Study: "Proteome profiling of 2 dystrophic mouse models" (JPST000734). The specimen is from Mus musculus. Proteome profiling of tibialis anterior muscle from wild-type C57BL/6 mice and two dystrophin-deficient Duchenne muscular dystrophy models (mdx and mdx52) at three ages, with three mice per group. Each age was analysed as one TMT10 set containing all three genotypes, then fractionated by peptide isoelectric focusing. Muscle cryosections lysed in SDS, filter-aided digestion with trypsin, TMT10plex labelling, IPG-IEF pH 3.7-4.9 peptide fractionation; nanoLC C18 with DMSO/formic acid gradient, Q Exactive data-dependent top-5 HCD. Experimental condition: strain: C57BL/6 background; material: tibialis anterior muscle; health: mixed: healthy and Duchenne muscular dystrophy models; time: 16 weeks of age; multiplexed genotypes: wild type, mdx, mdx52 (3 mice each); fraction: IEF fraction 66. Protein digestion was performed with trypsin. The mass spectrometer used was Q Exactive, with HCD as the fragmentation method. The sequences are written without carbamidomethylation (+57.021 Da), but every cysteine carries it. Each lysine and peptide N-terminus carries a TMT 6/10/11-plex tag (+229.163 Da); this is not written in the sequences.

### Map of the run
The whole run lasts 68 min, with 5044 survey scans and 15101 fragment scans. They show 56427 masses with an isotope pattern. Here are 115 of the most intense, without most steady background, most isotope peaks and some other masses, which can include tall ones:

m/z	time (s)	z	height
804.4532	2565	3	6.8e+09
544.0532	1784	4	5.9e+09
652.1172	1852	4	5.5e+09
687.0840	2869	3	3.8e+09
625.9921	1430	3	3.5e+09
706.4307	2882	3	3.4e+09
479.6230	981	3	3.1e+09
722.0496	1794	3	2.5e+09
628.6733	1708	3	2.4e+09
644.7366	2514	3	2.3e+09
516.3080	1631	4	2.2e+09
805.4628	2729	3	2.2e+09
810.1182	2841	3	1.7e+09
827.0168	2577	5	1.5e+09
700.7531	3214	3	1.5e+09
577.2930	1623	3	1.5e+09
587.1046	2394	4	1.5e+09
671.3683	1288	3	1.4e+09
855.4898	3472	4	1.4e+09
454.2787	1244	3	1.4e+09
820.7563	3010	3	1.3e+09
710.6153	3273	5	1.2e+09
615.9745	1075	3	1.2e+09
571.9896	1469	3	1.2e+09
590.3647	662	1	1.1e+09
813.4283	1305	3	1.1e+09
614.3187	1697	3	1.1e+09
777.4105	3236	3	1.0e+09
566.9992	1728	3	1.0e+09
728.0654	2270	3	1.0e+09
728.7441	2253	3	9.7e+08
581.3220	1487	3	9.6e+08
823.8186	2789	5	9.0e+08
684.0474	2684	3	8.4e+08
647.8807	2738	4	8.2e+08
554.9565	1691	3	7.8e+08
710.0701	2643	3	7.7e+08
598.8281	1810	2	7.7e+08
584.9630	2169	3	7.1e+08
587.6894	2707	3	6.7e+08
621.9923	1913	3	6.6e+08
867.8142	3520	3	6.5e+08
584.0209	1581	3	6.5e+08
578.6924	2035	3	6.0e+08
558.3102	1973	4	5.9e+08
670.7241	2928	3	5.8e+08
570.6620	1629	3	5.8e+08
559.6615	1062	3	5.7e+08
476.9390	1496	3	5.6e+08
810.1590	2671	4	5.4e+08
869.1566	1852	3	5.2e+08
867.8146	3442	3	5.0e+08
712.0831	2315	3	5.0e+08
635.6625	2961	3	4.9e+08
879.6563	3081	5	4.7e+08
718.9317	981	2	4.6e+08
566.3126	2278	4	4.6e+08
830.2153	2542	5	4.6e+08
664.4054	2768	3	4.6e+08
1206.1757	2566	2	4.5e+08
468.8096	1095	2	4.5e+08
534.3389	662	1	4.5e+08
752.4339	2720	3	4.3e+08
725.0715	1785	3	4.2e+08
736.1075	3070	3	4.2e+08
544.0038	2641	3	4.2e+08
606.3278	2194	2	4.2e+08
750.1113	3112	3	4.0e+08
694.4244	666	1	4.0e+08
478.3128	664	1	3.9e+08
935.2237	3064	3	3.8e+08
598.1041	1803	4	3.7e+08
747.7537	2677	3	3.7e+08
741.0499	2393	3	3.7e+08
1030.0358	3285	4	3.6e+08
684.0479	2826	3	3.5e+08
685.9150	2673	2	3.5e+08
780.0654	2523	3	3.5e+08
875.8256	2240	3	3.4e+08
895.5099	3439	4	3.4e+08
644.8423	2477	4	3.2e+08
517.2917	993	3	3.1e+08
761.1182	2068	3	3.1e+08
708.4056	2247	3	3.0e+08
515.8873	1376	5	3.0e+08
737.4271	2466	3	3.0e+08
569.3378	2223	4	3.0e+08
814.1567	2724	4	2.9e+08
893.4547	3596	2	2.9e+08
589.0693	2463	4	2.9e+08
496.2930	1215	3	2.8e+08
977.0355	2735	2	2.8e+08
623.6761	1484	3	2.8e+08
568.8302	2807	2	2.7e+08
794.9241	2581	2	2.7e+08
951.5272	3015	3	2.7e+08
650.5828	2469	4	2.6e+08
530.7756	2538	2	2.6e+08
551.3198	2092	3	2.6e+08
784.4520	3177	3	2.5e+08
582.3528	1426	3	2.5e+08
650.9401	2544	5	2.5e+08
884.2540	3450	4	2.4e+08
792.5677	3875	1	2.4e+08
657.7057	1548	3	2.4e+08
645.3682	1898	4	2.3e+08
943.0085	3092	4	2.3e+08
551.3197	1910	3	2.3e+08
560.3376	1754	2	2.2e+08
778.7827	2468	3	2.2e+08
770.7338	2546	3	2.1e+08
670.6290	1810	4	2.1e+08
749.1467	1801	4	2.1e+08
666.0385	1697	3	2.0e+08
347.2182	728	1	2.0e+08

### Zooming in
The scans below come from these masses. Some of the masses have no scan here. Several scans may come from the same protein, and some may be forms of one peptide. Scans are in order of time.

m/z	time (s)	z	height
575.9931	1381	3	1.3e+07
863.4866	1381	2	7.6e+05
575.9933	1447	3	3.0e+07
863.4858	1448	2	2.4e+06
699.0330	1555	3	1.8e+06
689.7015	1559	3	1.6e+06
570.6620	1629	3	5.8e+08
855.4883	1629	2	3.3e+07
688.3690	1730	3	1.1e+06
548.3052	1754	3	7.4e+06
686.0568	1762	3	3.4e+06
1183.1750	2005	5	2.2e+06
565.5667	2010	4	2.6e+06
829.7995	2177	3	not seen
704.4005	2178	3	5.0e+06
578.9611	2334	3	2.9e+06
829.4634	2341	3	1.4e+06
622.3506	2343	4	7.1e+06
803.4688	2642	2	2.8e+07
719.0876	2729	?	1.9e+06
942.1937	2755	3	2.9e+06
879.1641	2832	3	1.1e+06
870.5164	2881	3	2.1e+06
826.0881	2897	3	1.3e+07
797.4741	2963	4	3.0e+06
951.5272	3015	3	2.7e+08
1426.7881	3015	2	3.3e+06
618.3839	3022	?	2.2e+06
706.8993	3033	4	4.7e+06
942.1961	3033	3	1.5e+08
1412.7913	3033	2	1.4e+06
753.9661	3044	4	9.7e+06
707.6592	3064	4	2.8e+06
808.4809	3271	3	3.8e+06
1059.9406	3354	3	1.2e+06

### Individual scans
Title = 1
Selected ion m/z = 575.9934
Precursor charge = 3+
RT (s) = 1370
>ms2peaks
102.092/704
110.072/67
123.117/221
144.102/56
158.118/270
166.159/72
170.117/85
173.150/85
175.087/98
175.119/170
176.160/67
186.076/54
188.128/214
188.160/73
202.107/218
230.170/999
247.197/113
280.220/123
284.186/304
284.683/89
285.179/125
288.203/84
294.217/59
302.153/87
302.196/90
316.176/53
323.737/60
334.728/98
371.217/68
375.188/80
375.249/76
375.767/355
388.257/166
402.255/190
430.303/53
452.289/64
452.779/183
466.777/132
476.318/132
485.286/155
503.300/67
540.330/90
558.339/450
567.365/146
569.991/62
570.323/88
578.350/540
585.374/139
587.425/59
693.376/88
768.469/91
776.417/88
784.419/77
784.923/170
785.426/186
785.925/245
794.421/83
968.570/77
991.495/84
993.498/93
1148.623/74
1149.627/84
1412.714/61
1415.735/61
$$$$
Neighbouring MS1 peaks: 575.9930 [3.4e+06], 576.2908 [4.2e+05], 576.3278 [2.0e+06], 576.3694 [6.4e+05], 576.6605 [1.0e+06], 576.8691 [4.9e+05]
Marked peaks: whole tag 230.170 | b1^2 294.217 | b3^2 402.255 | b4^2 466.777 | prec-18^3 569.991 | prec-17^3 570.323 | y2 578.350 | b1 587.425 | y3 693.376 | y4-18 776.417 | y4 794.421 | b6 1148.623 | b6 13C 1149.627
Proposed peptides:
- KSEETDW[Oxidation]K - 90%
Protein: Titin (Ttn, A2ASS6)

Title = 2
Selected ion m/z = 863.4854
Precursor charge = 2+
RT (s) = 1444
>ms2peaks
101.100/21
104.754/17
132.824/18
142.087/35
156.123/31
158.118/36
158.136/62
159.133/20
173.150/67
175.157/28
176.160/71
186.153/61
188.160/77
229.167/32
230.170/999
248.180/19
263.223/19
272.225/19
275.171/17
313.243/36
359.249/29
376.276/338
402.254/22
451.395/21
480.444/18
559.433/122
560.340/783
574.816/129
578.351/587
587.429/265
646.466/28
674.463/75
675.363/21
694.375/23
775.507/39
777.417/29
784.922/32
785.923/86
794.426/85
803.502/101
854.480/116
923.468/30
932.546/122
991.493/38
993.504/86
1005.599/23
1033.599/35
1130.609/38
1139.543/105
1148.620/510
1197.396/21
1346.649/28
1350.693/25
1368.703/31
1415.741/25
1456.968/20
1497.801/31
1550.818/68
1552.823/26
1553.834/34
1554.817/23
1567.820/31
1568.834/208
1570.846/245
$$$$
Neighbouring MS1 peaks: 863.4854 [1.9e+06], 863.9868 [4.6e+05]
Same neutral mass as scan 1, at another charge. The peaks in common include that scan's b1, b6, y2 and y4.
Marked peaks: whole tag 230.170 | y1-17 359.249 | y1 376.276 | a1 559.433 | y2-18 560.340 | b6^2 574.816 | y2 578.351 | b1 587.429 | a2 646.466 | b2 674.463 | y3-18 675.363 | a3 775.507 | y4 794.426 | b3 803.502 | prec-18^2 854.480 | y5 923.468 | b4 932.546 | a5 1005.599 | b5 1033.599 | b6-18 1130.609 | y7 1139.543 | b6 1148.620 | b7 1350.693
Proposed peptides:
- KSEETDW[Oxidation]K - 90%
Protein: Titin (Ttn, A2ASS6)

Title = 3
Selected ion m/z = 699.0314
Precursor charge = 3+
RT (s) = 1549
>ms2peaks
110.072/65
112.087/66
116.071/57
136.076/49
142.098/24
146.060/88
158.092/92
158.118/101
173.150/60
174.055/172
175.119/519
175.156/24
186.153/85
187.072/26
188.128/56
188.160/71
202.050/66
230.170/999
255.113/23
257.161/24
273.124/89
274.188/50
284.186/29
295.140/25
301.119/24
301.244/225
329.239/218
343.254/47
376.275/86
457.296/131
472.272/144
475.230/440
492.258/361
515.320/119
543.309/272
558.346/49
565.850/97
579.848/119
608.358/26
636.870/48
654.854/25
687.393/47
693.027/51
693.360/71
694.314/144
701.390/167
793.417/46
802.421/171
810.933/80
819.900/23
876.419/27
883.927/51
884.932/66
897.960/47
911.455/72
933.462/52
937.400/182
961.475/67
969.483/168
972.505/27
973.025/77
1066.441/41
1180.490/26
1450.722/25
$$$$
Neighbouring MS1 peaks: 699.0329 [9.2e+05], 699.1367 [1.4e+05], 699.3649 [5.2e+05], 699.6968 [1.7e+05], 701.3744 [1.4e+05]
Marked peaks: immonium R-17 112.087 | y1-17 158.092 | y1 175.119 | EG internal 187.072 | whole tag 230.170 | y2-17 257.161 | y2 274.188 | y4-18^2 295.140 | a1 301.244 | b1 329.239 | b2 457.296 | y3-17 475.230 | y3 492.258 | b3 558.346 | b6^2 579.848 | b7^2 608.358 | b8^2 636.870 | prec-18^3 693.027 | prec-17^3 693.360 | y5 694.314 | b9^2 701.390 | b11-18^2 793.417 | b11^2 802.421 | y12^2 819.900 | y13^2 883.927 | b12^2 911.455 | y8 937.400 | y9 1066.441 | y10 1180.490
Proposed peptides:
- VQTKNEGGESDW[Dioxidation]VR - 90%
Protein: Titin (Ttn, A2ASS6)

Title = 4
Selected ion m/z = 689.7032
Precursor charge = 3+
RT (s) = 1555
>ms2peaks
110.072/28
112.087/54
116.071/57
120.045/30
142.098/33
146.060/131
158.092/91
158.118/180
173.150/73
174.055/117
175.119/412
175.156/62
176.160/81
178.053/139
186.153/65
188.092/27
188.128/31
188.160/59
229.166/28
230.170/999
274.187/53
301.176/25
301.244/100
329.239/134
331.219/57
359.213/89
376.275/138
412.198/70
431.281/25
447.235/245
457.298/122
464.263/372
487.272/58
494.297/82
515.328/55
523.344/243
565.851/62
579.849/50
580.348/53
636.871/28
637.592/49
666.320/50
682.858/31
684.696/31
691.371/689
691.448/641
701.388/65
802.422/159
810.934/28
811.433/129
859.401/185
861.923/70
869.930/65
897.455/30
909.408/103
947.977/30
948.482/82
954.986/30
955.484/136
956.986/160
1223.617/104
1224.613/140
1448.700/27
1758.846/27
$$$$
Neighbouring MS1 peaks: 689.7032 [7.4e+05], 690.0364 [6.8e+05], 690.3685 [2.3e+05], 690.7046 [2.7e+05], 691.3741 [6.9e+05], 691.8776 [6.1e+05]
Compared with scan 3, this peptide measures about 27.98 Da lighter. Recurring here: that scan's b1, b2, b6^2, b8^2, b9^2, b11^2, y1 and y2. Shifted by that mass, divided by the ion's charge: scan 3's b12^2 to 897.455, y3 to 464.263, y5 to 666.320, y8 to 909.408, y13^2 to 869.930.
Marked peaks: immonium R-17 112.087 | y1-17 158.092 | y1 175.119 | whole tag 230.170 | y2 274.187 | a1 301.244 | b1 329.239 | y3-17 447.235 | b2 457.298 | y3 464.263 | b5^2 515.328 | b6^2 579.849 | b6^2 13C 580.348 | b8^2 636.871 | y5 666.320 | b9^2 701.388 | b11^2 802.422 | y13^2 869.930 | b12^2 897.455 | y8 909.408
Proposed peptides:
- VQTKNEGGESDW[Trp->Kynurenin]VR - 90%
Protein: Titin (Ttn, A2ASS6)

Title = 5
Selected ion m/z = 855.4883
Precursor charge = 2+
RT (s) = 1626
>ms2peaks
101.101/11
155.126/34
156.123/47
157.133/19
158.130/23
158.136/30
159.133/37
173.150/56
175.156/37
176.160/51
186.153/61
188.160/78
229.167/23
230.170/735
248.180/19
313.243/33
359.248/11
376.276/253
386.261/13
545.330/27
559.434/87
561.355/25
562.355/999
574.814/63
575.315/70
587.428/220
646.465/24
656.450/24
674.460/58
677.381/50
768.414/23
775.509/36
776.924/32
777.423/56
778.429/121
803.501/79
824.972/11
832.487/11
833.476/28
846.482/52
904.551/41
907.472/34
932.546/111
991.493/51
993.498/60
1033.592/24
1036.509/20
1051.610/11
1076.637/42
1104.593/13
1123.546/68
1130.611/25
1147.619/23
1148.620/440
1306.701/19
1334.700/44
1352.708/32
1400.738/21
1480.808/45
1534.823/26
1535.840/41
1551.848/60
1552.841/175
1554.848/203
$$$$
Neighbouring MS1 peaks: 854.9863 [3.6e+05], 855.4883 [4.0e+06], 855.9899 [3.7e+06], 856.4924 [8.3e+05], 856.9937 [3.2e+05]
Compared with scan 2, this peptide measures about 15.99 Da lighter. Shared peaks include that scan's b1, b2, b3, b4, b5, b6, b6^2 and y1. Moved by the same mass: scan 2's b7 to 1334.700, y2 to 562.355, y4 to 778.429, y5 to 907.472, y7 to 1123.546.
Marked peaks: whole tag 230.170 | y1-17 359.248 | y1 376.276 | y2-17 545.330 | a1 559.434 | y2 562.355 | b6^2 574.814 | b6^2 13C 575.315 | b1 587.428 | a2 646.465 | b2-18 656.450 | b2 674.460 | y3 677.381 | a3 775.509 | y4 778.429 | b3 803.501 | prec-18^2 846.482 | a4 904.551 | y5 907.472 | b4 932.546 | b5 1033.592 | y6 1036.509 | y7 1123.546 | b6-18 1130.611 | b6 1148.620 | a7 1306.701 | b7 1334.700
Proposed peptides:
- KSEETDWK - 99%
Protein: Titin (Ttn, A2ASS6)

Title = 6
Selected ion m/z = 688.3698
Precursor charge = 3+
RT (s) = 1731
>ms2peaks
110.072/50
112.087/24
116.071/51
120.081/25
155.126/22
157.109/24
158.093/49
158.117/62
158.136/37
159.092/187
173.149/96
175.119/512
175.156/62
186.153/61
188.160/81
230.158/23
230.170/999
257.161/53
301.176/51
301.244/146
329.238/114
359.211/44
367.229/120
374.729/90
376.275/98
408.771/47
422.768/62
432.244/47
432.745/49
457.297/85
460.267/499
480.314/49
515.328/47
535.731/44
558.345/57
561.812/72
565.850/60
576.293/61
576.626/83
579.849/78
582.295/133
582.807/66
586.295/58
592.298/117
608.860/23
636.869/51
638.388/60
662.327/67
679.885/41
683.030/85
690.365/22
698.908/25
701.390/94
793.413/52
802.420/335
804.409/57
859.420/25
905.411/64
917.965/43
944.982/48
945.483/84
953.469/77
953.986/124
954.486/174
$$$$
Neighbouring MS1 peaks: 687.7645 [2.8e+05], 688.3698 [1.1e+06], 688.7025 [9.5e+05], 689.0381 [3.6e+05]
Compared with scan 4, the neutral mass is about 4.00 Da lighter. Shared peaks include scan 4's b1, b2, b5^2, b6^2, b8^2, b9^2, b11^2 and y1. Shifted by that mass: that scan's y3 to 460.267, y5 to 662.327, y8 to 905.411.
Marked peaks: immonium R-17 112.087 | y1-18 157.109 | y1-17 158.093 | immonium W 159.092 | y1 175.119 | whole tag 230.170 | y2-17 257.161 | a1 301.244 | b1 329.238 | b2 457.297 | y3 460.267 | b5^2 515.328 | b3 558.345 | b6^2 579.849 | b8^2 636.869 | y5 662.327 | b9^2 701.390 | b11-18^2 793.413 | b11^2 802.420 | y13-17^2 859.420 | y8 905.411
Proposed peptides:
- VQTKNEGGESDWVR - 99%
Protein: Titin (Ttn, A2ASS6)

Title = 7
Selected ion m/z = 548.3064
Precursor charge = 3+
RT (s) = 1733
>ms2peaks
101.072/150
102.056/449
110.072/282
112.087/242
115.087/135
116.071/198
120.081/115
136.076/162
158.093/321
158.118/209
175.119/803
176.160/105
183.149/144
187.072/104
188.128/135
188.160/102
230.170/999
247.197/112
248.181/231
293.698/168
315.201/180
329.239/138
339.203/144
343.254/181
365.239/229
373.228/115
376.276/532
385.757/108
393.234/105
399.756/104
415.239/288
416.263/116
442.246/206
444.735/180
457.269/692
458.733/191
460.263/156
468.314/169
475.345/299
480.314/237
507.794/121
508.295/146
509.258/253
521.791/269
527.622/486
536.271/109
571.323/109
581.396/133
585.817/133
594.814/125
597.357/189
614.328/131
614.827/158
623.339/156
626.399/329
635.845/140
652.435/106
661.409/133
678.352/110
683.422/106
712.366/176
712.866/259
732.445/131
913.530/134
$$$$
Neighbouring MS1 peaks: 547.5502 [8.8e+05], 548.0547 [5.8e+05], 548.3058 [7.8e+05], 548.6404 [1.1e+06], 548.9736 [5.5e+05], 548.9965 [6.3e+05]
Marked peaks: immonium Q 101.072 | immonium E 102.056 | immonium R-17 112.087 | y1-17 158.093 | y1 175.119 | whole tag 230.170 | b1 373.228 | y3 416.263 | b5^2 458.733 | b6^2 509.258 | y9^2 571.323 | b8^2 614.328 | b8^2 13C 614.827 | y5 626.399 | y10^2 635.845 | b9^2 678.352
Proposed peptides:
- E[Methyl]EREETPIQLR - 85%
Protein: Telethonin (Tcap, O70548)

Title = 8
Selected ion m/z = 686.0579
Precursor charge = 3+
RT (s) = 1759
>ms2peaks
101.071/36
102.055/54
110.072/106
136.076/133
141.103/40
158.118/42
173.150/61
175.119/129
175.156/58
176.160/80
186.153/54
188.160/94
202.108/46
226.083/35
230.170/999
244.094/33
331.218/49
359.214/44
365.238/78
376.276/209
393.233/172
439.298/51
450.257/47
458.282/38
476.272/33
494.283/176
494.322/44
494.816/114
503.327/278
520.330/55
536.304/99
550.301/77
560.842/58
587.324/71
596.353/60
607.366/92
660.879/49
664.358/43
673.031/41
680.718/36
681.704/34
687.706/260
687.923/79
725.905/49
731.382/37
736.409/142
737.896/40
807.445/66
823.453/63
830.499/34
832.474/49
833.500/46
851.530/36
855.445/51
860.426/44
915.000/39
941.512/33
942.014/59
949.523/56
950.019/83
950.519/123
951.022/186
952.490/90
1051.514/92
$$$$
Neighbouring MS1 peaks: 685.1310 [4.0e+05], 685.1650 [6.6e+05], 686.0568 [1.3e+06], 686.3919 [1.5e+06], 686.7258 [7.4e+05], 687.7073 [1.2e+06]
Marked peaks: immonium Q 101.071 | immonium E 102.055 | immonium Y 136.076 | whole tag 230.170 | a1 365.238 | y1 376.276 | b1 393.233 | y4^2 439.298 | b2-18 476.272 | b2 494.283 | y5-18^2 494.322 | y5-17^2 494.816 | y5^2 503.327 | y6^2 560.842 | b3 607.366 | y8^2 660.879 | b4 736.409 | b5 807.445 | y11^2 832.474 | b7 1051.514
Proposed peptides:
- YTIEAEN[Deamidated]QSGKK - 98%
Protein: Titin (Ttn, A2ASS6)

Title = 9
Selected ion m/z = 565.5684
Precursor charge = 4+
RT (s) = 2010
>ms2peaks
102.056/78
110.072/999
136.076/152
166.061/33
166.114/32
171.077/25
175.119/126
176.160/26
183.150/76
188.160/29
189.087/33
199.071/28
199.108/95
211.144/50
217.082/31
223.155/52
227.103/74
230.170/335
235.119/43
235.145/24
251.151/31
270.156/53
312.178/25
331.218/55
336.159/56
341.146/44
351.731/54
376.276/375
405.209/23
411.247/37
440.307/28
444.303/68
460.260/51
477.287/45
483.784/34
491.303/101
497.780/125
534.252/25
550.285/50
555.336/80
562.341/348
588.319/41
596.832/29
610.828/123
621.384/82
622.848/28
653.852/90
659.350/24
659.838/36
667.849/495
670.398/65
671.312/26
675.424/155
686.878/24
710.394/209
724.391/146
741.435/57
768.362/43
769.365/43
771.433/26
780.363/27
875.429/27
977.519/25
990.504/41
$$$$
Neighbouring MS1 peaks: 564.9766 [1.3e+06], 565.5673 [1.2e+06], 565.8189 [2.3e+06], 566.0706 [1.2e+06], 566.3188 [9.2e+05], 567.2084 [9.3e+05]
Marked peaks: immonium E 102.056 | immonium H 110.072 | EP-28 internal 199.108 | LH-28 internal 223.155 | EP internal 227.103 | whole tag 230.170 | LH internal 251.151 | PEN internal 341.146 | y1 376.276 | b2 440.307 | y2 491.303 | b7^2 497.780 | b3 555.336 | y3 562.341 | b9^2 610.828 | b10^2 667.849 | y4 675.424 | b11^2 724.391 | b7-17 977.519
Proposed peptides:
- PIDRPGEPENLHIADK - 99%
Protein: Titin (Ttn, A2ASS6)

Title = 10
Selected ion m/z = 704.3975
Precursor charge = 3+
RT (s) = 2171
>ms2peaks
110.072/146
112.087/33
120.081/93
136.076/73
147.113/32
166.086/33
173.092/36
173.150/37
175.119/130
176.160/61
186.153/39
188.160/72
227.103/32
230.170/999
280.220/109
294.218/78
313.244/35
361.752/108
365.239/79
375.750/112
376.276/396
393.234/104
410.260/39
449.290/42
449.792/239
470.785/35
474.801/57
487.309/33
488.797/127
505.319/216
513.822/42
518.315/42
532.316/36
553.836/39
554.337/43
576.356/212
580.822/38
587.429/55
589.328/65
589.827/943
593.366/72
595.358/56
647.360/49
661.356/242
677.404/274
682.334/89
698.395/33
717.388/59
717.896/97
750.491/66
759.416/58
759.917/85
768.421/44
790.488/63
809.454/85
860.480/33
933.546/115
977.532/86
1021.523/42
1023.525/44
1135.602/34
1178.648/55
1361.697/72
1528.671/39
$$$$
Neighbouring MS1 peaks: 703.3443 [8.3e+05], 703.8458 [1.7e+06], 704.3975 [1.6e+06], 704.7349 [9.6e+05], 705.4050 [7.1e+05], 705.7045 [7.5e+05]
Marked peaks: immonium Y 136.076 | TA internal 173.092 | PE internal 227.103 | whole tag 230.170 | a1 365.239 | b2^2 375.750 | y1 376.276 | b1 393.234 | y2-18 487.309 | b4^2 488.797 | y2 505.319 | b5^2 532.316 | y3 576.356 | b6-18^2 580.822 | b6^2 589.827 | b7^2 661.356 | y4 677.404 | prec-18^3 698.395 | b8^2 717.896 | b2 750.491 | b9-18^2 759.416 | b9-18^2 13C 759.917 | b9^2 768.421 | y5 790.488 | y6 933.546 | y8 1135.602 | b6 1178.648 | y10 1361.697
Proposed peptides:
- YKPESDE[Methyl]LTAEK - 90%
Protein: Protein disulfide-isomerase (P4hb, P09103)

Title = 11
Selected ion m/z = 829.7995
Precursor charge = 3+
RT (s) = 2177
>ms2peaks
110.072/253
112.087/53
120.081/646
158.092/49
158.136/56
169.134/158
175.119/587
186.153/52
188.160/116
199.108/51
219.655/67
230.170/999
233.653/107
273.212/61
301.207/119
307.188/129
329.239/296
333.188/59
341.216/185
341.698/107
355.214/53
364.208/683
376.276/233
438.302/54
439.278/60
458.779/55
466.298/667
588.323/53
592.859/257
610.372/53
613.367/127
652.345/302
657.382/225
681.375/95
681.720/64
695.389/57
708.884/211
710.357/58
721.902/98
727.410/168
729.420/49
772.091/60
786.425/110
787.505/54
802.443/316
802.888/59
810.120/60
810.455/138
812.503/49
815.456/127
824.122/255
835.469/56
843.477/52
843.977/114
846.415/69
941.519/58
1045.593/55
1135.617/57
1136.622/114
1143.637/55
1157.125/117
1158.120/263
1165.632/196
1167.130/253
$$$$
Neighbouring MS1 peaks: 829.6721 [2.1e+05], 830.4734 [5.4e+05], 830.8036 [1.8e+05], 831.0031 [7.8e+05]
Marked peaks: immonium R-17 112.087 | y1-17 158.092 | y1 175.119 | whole tag 230.170 | a1 273.212 | b1 301.207 | b4^2 458.779 | y10^2 592.859 | b7^2 652.345 | y11^2 657.382 | b8^2 708.884 | y12^2 721.902 | y13^2 786.425 | b3 787.505 | y7 802.443 | prec-17^3 824.122 | b10^2 843.477 | y8-17 941.519 | b5 1045.593
Proposed peptides:
- AEKEEEELLRPVTTTQR - 99%
Protein: Titin (Ttn, A2ASS6)

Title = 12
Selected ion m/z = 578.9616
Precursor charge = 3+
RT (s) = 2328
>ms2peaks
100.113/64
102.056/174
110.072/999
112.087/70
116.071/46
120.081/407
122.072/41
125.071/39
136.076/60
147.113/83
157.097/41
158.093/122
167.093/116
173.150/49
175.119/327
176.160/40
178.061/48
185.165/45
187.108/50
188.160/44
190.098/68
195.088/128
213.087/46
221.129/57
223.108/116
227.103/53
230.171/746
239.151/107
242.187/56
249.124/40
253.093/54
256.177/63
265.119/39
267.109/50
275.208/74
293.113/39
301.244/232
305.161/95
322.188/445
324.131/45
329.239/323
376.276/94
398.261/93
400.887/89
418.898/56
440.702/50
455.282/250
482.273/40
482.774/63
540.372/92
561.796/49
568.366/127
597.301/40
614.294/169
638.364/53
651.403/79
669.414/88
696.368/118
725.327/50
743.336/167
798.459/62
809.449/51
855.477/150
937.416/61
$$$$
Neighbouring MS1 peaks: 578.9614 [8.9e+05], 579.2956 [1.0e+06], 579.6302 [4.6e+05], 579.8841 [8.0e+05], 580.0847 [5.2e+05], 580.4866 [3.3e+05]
Marked peaks: immonium E 102.056 | immonium H 110.072 | immonium R-17 112.087 | immonium F 120.081 | immonium Y 136.076 | y1-17 158.093 | GH-28 internal 167.093 | y1 175.119 | GH internal 195.088 | whole tag 230.171 | EY-28 internal 265.119 | HE internal 267.109 | EY internal 293.113 | a1 301.244 | y2-17 305.161 | y2 322.188 | EGH internal 324.131 | b1 329.239 | b2 398.261 | y6^2 440.702 | b3 455.282 | a4 540.372 | b4 568.366 | y4 614.294 | b5-18 651.403 | b5 669.414 | y5-18 725.327 | y5 743.336 | b6 798.459 | b7 855.477 | y7 937.416
Proposed peptides:
- VS[Dehydrated]GLTEGHEYEFR - 90%
Protein: Titin (Ttn, A2ASS6)

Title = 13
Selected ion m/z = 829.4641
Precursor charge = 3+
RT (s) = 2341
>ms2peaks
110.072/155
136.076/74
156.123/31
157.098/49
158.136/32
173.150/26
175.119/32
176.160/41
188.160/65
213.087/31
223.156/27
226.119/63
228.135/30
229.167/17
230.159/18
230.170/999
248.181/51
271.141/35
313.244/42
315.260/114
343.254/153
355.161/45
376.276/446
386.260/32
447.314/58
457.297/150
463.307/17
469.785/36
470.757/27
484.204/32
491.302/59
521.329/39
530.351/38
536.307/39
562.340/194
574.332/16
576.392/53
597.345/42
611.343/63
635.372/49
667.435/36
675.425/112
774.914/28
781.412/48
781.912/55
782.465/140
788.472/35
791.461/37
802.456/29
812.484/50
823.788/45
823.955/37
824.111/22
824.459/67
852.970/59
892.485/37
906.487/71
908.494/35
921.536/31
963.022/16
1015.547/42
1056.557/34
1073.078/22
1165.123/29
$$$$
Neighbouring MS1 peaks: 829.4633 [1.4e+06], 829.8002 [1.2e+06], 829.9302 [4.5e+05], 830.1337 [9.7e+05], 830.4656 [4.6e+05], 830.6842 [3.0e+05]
Relative to scan 9, the neutral mass is about 227.13 Da heavier. Recurring here: that scan's y1, y2, y3 and y4. Shifted by that mass, divided by the ion's charge: scan 9's b2 to 667.435 (b4 here), b3 to 782.465 (b5 here), b7^2 to 611.343 (b9^2 here), b10^2 to 781.412 (b12^2 here).
Marked peaks: immonium H 110.072 | NL internal 228.135 | whole tag 230.170 | a1 315.260 | b1 343.254 | y1 376.276 | b2 457.297 | b6^2 469.785 | y2 491.302 | y3 562.340 | b9^2 611.343 | b4 667.435 | y4 675.425 | y12^2 774.914 | b12^2 781.412 | b12^2 13C 781.912 | b5 782.465 | y5 812.484 | prec-17^3 823.788 | y13^2 852.970 | b14^2 906.487 | b6-17 921.536 | b15^2 963.022 | y16^2 1015.547
Proposed peptides:
- INPIDRPGEPENLHIADK - 99%
Protein: Titin (Ttn, A2ASS6)

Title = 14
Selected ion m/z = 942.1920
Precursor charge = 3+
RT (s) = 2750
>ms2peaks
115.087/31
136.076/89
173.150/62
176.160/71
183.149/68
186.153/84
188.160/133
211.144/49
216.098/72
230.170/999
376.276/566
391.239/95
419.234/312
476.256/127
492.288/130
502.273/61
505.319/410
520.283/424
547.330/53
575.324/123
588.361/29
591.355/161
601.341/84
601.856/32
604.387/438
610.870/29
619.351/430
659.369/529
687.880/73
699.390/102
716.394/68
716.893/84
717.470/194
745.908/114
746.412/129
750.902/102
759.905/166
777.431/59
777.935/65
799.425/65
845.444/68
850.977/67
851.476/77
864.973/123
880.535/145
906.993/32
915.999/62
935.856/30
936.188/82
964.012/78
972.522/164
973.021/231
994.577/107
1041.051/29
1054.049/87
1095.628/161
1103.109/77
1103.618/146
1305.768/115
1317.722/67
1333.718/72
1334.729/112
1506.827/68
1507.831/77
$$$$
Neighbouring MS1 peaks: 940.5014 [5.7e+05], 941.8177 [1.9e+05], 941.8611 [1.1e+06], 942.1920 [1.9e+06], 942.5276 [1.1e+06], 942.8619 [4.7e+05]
Marked peaks: immonium Y 136.076 | whole tag 230.170 | y1 376.276 | y2 505.319 | y3 604.387 | b4-18 699.390 | y11-18^2 716.394 | b9^2 716.893 | y4 717.470 | y5 880.535 | b13-18^2 906.993 | b13^2 915.999 | prec-18^3 936.188 | b14-18^2 964.012 | b14^2 973.021 | y6 994.577 | y7 1095.628 | y16^2 1103.109 | y16^2 13C 1103.618 | y9 1305.768 | y12 1506.827 | y12 13C 1507.831
Proposed peptides:
- W[Trp->Kynurenin]TVPEKDGGSPITNYIVEK - 85%
Protein: Titin (Ttn, A2ASS6)

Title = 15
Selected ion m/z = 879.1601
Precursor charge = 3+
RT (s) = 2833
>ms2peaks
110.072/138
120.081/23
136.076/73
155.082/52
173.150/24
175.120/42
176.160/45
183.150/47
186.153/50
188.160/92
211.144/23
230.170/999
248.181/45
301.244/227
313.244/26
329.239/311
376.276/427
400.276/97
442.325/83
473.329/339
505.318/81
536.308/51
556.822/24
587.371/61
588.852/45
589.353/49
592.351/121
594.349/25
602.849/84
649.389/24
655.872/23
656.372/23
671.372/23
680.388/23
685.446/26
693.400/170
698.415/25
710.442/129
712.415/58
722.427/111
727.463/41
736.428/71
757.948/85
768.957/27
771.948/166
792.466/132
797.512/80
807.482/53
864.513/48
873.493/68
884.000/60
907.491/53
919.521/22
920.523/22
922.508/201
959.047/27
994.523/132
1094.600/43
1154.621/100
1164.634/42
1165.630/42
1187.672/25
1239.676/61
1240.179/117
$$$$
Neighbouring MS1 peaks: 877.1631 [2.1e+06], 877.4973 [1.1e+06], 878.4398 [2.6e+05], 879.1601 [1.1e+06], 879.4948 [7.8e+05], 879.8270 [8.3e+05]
Marked peaks: nothing assigned
Proposed peptides: no reliable match

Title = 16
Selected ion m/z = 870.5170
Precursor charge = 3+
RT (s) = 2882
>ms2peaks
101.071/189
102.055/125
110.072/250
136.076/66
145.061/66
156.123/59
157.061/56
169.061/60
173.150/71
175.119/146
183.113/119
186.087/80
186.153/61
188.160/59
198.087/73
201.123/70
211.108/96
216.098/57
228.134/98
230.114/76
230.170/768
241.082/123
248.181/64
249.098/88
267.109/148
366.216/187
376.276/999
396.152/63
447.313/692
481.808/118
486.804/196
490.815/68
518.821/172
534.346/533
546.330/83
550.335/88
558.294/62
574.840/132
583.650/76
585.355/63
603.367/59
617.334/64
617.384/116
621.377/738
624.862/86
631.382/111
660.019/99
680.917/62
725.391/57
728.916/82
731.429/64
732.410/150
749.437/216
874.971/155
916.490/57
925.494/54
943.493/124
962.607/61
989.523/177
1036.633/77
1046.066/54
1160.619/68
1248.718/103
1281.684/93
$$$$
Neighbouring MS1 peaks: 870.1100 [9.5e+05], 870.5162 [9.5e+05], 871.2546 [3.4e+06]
Marked peaks: immonium E 102.055 | immonium Y 136.076 | y1 175.119 | whole tag 230.170 | b4^2 481.808 | y6^2 518.821 | b5^2 546.330 | y4 550.335 | b6^2 574.840 | y8^2 624.862 | b7^2 631.382 | b8^2 680.917 | b4 962.607 | y6 1036.633 | y8 1248.718
Proposed peptides:
- FKVEEGIVPDKEYVLR isolated at M+1 - 90%
Protein: Titin (Ttn, A2ASS6)

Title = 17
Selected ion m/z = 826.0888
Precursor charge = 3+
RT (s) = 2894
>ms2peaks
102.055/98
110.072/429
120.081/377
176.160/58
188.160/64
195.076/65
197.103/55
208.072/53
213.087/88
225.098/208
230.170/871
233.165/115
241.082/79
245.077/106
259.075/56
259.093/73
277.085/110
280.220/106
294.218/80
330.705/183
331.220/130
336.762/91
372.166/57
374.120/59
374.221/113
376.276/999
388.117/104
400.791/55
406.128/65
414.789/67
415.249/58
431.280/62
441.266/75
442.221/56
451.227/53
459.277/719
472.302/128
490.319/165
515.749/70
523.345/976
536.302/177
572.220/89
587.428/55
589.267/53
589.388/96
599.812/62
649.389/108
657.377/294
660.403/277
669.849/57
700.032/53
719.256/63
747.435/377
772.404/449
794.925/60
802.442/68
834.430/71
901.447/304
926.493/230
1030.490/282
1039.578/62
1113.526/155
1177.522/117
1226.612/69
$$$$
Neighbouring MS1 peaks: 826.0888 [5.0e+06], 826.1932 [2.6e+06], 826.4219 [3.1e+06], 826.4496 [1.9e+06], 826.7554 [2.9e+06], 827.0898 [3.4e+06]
Marked peaks: nothing assigned
Proposed peptides: no reliable match

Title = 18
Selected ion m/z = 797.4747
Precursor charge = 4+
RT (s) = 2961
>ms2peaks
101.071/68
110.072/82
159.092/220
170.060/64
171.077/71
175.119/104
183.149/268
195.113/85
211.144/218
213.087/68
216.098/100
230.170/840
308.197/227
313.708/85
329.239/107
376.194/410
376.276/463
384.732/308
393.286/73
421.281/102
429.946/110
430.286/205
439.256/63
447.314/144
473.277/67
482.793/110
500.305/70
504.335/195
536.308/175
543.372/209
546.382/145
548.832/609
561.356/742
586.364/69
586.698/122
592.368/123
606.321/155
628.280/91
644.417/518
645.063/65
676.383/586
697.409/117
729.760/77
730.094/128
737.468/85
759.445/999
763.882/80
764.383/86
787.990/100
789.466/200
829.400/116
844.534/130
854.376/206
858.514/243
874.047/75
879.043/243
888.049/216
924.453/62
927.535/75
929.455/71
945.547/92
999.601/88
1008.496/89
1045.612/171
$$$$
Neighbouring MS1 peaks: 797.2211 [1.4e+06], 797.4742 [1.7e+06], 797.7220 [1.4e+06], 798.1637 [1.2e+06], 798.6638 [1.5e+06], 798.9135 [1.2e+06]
Marked peaks: immonium W 159.092 | PL-28 internal 183.149 | PP internal 195.113 | PL internal 211.144 | whole tag 230.170 | PPL internal 308.197 | y1 376.276 | PPLI internal 421.281 | b5^3 429.946 | a2 430.286 | PLID internal 439.256 | y2 447.314 | y8^2 500.305 | y3 504.335 | PPLID internal 536.308 | y9^2 548.832 | y4 561.356 | b10^3 592.368 | b5^2 644.417 | y5 676.383 | b12^3 697.409 | b13^3 729.760 | b13^3 13C 730.094 | b7^2 737.468 | b8^2 787.990 | y6 789.466 | b9^2 844.534 | b10-18^2 879.043 | b10^2 888.049 | y8 999.601 | b12^2 1045.612
Proposed peptides:
- EVKKDSVTLSWEPPLIDGGAK isolated at M+1 - 99%
Protein: Titin (Ttn, A2ASS6)

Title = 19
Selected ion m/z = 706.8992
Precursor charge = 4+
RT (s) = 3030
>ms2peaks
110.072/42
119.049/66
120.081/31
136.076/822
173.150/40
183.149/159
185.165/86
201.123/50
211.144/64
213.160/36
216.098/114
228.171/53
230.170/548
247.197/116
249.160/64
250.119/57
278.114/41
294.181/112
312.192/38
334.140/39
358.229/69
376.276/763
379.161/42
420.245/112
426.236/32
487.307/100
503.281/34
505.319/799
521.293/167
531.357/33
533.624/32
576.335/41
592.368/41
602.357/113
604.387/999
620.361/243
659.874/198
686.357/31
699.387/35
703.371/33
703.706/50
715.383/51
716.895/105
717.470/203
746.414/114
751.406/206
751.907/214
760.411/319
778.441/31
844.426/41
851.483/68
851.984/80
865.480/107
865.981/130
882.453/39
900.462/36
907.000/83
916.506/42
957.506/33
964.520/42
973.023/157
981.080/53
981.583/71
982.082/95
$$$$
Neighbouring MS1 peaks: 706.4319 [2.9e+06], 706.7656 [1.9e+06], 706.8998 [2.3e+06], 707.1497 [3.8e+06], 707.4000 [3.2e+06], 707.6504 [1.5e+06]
Same neutral mass as scan 14, at another charge, but 5 min later. The peaks in common include scan 14's b9^2, b14^2, y1, y2, y3 and y4.
Marked peaks: immonium Y 136.076 | PI-28 internal 183.149 | IV-28 internal 185.165 | TV internal 201.123 | PI internal 211.144 | IV internal 213.160 | TN internal 216.098 | whole tag 230.170 | NY-28 internal 250.119 | NY internal 278.114 | y3-17^2 294.181 | PIT internal 312.192 | y1 376.276 | TNY internal 379.161 | b1 420.245 | PITN internal 426.236 | y2-18 487.307 | b2-18 503.281 | y2 505.319 | b2 521.293 | a3 592.368 | b6^2 602.357 | y3 604.387 | b3 620.361 | b7^2 659.874 | PEKD internal 699.387 | b9^2 716.895 | y4 717.470 | b10-18^2 751.406 | b10-18^2 13C 751.907 | b10^2 760.411 | b12^2 865.480 | b12^2 13C 865.981 | b13-18^2 907.000 | b14-17^2 964.520 | b14^2 973.023
Proposed peptides:
- W[Trp->Kynurenin]TVPEKDGGSPITNYIVEK - 90%
Protein: Titin (Ttn, A2ASS6)

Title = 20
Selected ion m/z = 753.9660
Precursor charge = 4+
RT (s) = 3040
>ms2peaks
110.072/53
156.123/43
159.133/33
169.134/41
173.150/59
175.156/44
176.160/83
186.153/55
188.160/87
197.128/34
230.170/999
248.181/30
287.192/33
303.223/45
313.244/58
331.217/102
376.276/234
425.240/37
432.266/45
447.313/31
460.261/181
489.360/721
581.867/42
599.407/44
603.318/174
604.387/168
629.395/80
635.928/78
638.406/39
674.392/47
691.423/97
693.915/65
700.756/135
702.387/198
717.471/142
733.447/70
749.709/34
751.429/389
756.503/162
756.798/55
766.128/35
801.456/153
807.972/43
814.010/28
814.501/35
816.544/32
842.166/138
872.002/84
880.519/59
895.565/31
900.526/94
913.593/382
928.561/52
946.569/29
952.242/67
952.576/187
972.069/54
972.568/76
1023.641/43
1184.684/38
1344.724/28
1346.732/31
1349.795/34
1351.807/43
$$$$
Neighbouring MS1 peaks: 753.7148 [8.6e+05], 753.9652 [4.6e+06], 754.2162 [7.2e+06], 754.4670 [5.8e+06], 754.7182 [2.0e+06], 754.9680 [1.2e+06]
Marked peaks: PV-28 internal 169.134 | PV internal 197.128 | whole tag 230.170 | a1 303.223 | b1 331.217 | y1 376.276 | PVLD internal 425.240 | a2 432.266 | b2 460.261 | y2 489.360 | LQK internal 599.407 | b3 603.318 | y3 604.387 | b7^2 629.395 | y7^2 635.928 | a4 674.392 | b8^2 693.915 | b12^3 700.756 | b4 702.387 | y4 717.471 | prec-17^4 749.709 | b9^2 751.429 | y9^2 756.503 | b14^3 766.128 | b5 801.456 | b10^2 807.972 | y10^2 814.010 | y5 816.544 | b16^3 842.166 | b11^2 872.002 | b6 900.526 | y6 913.593
Proposed peptides:
- TEE[Methyl]VVVKEDLQKPVLDLK - 85%
Protein: Titin (Ttn, A2ASS6)

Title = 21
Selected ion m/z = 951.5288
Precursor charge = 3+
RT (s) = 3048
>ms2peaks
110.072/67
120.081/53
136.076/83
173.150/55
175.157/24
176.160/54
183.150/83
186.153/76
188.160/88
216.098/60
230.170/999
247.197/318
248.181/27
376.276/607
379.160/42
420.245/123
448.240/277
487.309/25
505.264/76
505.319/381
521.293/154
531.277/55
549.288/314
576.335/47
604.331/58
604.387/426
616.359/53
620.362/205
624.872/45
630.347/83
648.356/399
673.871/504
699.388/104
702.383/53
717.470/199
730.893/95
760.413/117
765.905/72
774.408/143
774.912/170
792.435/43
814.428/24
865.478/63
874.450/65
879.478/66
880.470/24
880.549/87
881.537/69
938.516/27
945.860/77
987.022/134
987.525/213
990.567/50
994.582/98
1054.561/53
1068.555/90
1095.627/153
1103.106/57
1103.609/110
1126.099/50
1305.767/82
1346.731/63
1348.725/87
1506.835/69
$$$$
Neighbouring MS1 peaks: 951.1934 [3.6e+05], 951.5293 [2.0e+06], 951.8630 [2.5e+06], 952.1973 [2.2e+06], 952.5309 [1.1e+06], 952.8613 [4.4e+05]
Against scan 19, this peptide measures about 28.00 Da heavier. Shared peaks include scan 19's y1, y2, y3 and y4. Moved by the same mass, divided by the ion's charge: that scan's b1 to 448.240, b2 to 549.288, b3 to 648.356, b6^2 to 616.359, b7^2 to 673.871.
Marked peaks: immonium Y 136.076 | TN internal 216.098 | whole tag 230.170 | y1 376.276 | TNY internal 379.160 | a1 420.245 | b1 448.240 | y2-18 487.309 | YIVE internal 505.264 | y2 505.319 | a2 521.293 | b2-18 531.277 | b2 549.288 | y3 604.387 | b6^2 616.359 | a3 620.362 | b3-18 630.347 | b3 648.356 | b7^2 673.871 | PEKD internal 699.388 | b8^2 702.383 | y4 717.470 | b9^2 730.893 | b10-17^2 765.905 | b10^2 774.408 | b10^2 13C 774.912 | b11-17^2 814.428 | b5 874.450 | b12^2 879.478 | prec-17^3 945.860 | b14^2 987.022 | b14^2 13C 987.525 | y6 994.582 | b15^2 1068.555 | y7 1095.627 | y16^2 1103.106 | y16^2 13C 1103.609 | y9 1305.767 | b7 1346.731 | y12 1506.835
Proposed peptides:
- W[Dioxidation]TVPEKDGGSPITNYIVEK - 90%
Protein: Titin (Ttn, A2ASS6)

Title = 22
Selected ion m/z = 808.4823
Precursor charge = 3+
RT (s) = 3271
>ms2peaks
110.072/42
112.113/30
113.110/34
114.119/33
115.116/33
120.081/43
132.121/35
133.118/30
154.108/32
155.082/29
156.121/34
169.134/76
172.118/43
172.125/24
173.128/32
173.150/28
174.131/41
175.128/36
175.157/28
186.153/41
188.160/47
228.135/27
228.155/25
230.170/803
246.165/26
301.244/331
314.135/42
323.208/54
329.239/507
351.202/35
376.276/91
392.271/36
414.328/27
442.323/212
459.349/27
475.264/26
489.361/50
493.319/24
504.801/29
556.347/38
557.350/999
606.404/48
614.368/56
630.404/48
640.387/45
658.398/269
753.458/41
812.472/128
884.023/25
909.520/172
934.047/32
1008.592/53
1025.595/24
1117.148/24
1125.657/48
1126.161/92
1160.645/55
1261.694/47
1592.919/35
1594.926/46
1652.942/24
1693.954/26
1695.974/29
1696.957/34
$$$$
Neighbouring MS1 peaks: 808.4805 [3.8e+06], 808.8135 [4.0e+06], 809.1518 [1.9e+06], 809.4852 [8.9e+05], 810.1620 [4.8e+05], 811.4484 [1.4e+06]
Marked peaks: nothing assigned
Proposed peptides: no peptide assigned

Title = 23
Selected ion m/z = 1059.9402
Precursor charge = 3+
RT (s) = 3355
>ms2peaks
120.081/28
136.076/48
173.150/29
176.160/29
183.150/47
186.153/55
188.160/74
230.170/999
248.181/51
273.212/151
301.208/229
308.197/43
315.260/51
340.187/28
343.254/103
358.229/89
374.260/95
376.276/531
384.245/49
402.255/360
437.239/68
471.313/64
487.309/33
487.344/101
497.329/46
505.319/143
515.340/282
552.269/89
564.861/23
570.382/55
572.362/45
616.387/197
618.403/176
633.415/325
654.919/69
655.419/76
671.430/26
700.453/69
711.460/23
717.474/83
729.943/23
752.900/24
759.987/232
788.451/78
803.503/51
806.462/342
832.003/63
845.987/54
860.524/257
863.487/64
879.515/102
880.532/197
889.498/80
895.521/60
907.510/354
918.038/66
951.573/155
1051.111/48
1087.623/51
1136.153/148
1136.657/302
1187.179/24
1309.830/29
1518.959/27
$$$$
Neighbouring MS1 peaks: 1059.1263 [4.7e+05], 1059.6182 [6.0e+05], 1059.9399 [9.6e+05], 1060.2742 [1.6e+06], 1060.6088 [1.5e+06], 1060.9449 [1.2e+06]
Marked peaks: immonium Y 136.076 | whole tag 230.170 | a1 273.212 | b1 301.208 | PPL internal 308.197 | PLE internal 340.187 | a2 374.260 | y1 376.276 | b2-18 384.245 | b2 402.255 | PPLE internal 437.239 | y2-18 487.309 | a3 487.344 | b3-18 497.329 | y2 505.319 | b3 515.340 | PPLED internal 552.269 | b4 616.387 | y3 618.403 | y7^2 654.919 | y7^2 13C 655.419 | y8^2 711.460 | y4 717.474 | y9^2 759.987 | b5-18 788.451 | y10^2 803.503 | b5 806.462 | y12^2 860.524 | a6 879.515 | y5 880.532 | b6-18 889.498 | b6 907.510 | y13^2 918.038 | y6 951.573 | y16^2 1087.623 | y17^2 1136.153 | y17^2 13C 1136.657 | y9 1518.959
Proposed peptides:
- ATLTW[Trp->Kynurenin]TPPLEDGGSPIKAYVLEK - 90%
Protein: Titin (Ttn, A2ASS6)

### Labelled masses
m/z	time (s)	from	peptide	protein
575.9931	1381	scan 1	KSEETDW[Oxidation]K	Ttn
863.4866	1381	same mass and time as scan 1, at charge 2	KSEETDW[Oxidation]K	Ttn
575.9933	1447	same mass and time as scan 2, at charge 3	KSEETDW[Oxidation]K	Ttn
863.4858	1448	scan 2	KSEETDW[Oxidation]K	Ttn
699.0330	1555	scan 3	VQTKNEGGESDW[Dioxidation]VR	Ttn
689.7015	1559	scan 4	VQTKNEGGESDW[Trp->Kynurenin]VR	Ttn
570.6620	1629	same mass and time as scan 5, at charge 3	KSEETDWK	Ttn
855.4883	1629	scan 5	KSEETDWK	Ttn
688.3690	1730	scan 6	VQTKNEGGESDWVR	Ttn
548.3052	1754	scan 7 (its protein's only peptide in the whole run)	E[Methyl]EREETPIQLR	Tcap (rests on one peptide)
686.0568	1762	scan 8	YTIEAEN[Deamidated]QSGKK	Ttn
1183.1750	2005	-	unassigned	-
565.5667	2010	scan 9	PIDRPGEPENLHIADK	Ttn
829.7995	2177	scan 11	AEKEEEELLRPVTTTQR	Ttn
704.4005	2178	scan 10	YKPESDE[Methyl]LTAEK	P4hb
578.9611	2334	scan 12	VS[Dehydrated]GLTEGHEYEFR	Ttn
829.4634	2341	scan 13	INPIDRPGEPENLHIADK	Ttn
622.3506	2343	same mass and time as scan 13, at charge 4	INPIDRPGEPENLHIADK	Ttn
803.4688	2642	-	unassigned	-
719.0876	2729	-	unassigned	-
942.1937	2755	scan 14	W[Trp->Kynurenin]TVPEKDGGSPITNYIVEK	Ttn
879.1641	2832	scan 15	unassigned	-
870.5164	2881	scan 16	FKVEEGIVPDKEYVLR isolated at M+1	Ttn
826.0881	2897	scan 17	unassigned	-
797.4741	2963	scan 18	EVKKDSVTLSWEPPLIDGGAK isolated at M+1	Ttn
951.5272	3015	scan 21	W[Dioxidation]TVPEKDGGSPITNYIVEK	Ttn
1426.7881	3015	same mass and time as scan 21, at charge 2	W[Dioxidation]TVPEKDGGSPITNYIVEK	Ttn
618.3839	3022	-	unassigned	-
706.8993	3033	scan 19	W[Trp->Kynurenin]TVPEKDGGSPITNYIVEK	Ttn
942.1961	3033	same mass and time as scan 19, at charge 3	W[Trp->Kynurenin]TVPEKDGGSPITNYIVEK	Ttn
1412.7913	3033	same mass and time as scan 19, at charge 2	W[Trp->Kynurenin]TVPEKDGGSPITNYIVEK	Ttn
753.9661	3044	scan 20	TEE[Methyl]VVVKEDLQKPVLDLK	Ttn
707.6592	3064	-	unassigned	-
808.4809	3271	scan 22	unassigned	-
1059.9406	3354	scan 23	ATLTW[Trp->Kynurenin]TPPLEDGGSPIKAYVLEK	Ttn

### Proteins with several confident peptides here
- Scans 1, 2, 3, 4, 5, 6, 8, 9, 11, 12, 13, 14, 16, 18, 19, 20, 21 and 23: 12 peptides of Titin (Ttn, A2ASS6). These scans cover residues 15893-15911, 16133-16148, 19884-19901, 19964-19995, 22278-22300, 23505-23517, 26998-27018, 27913-27920, 31304-31315 and 33987-34003 of its 35213 residues.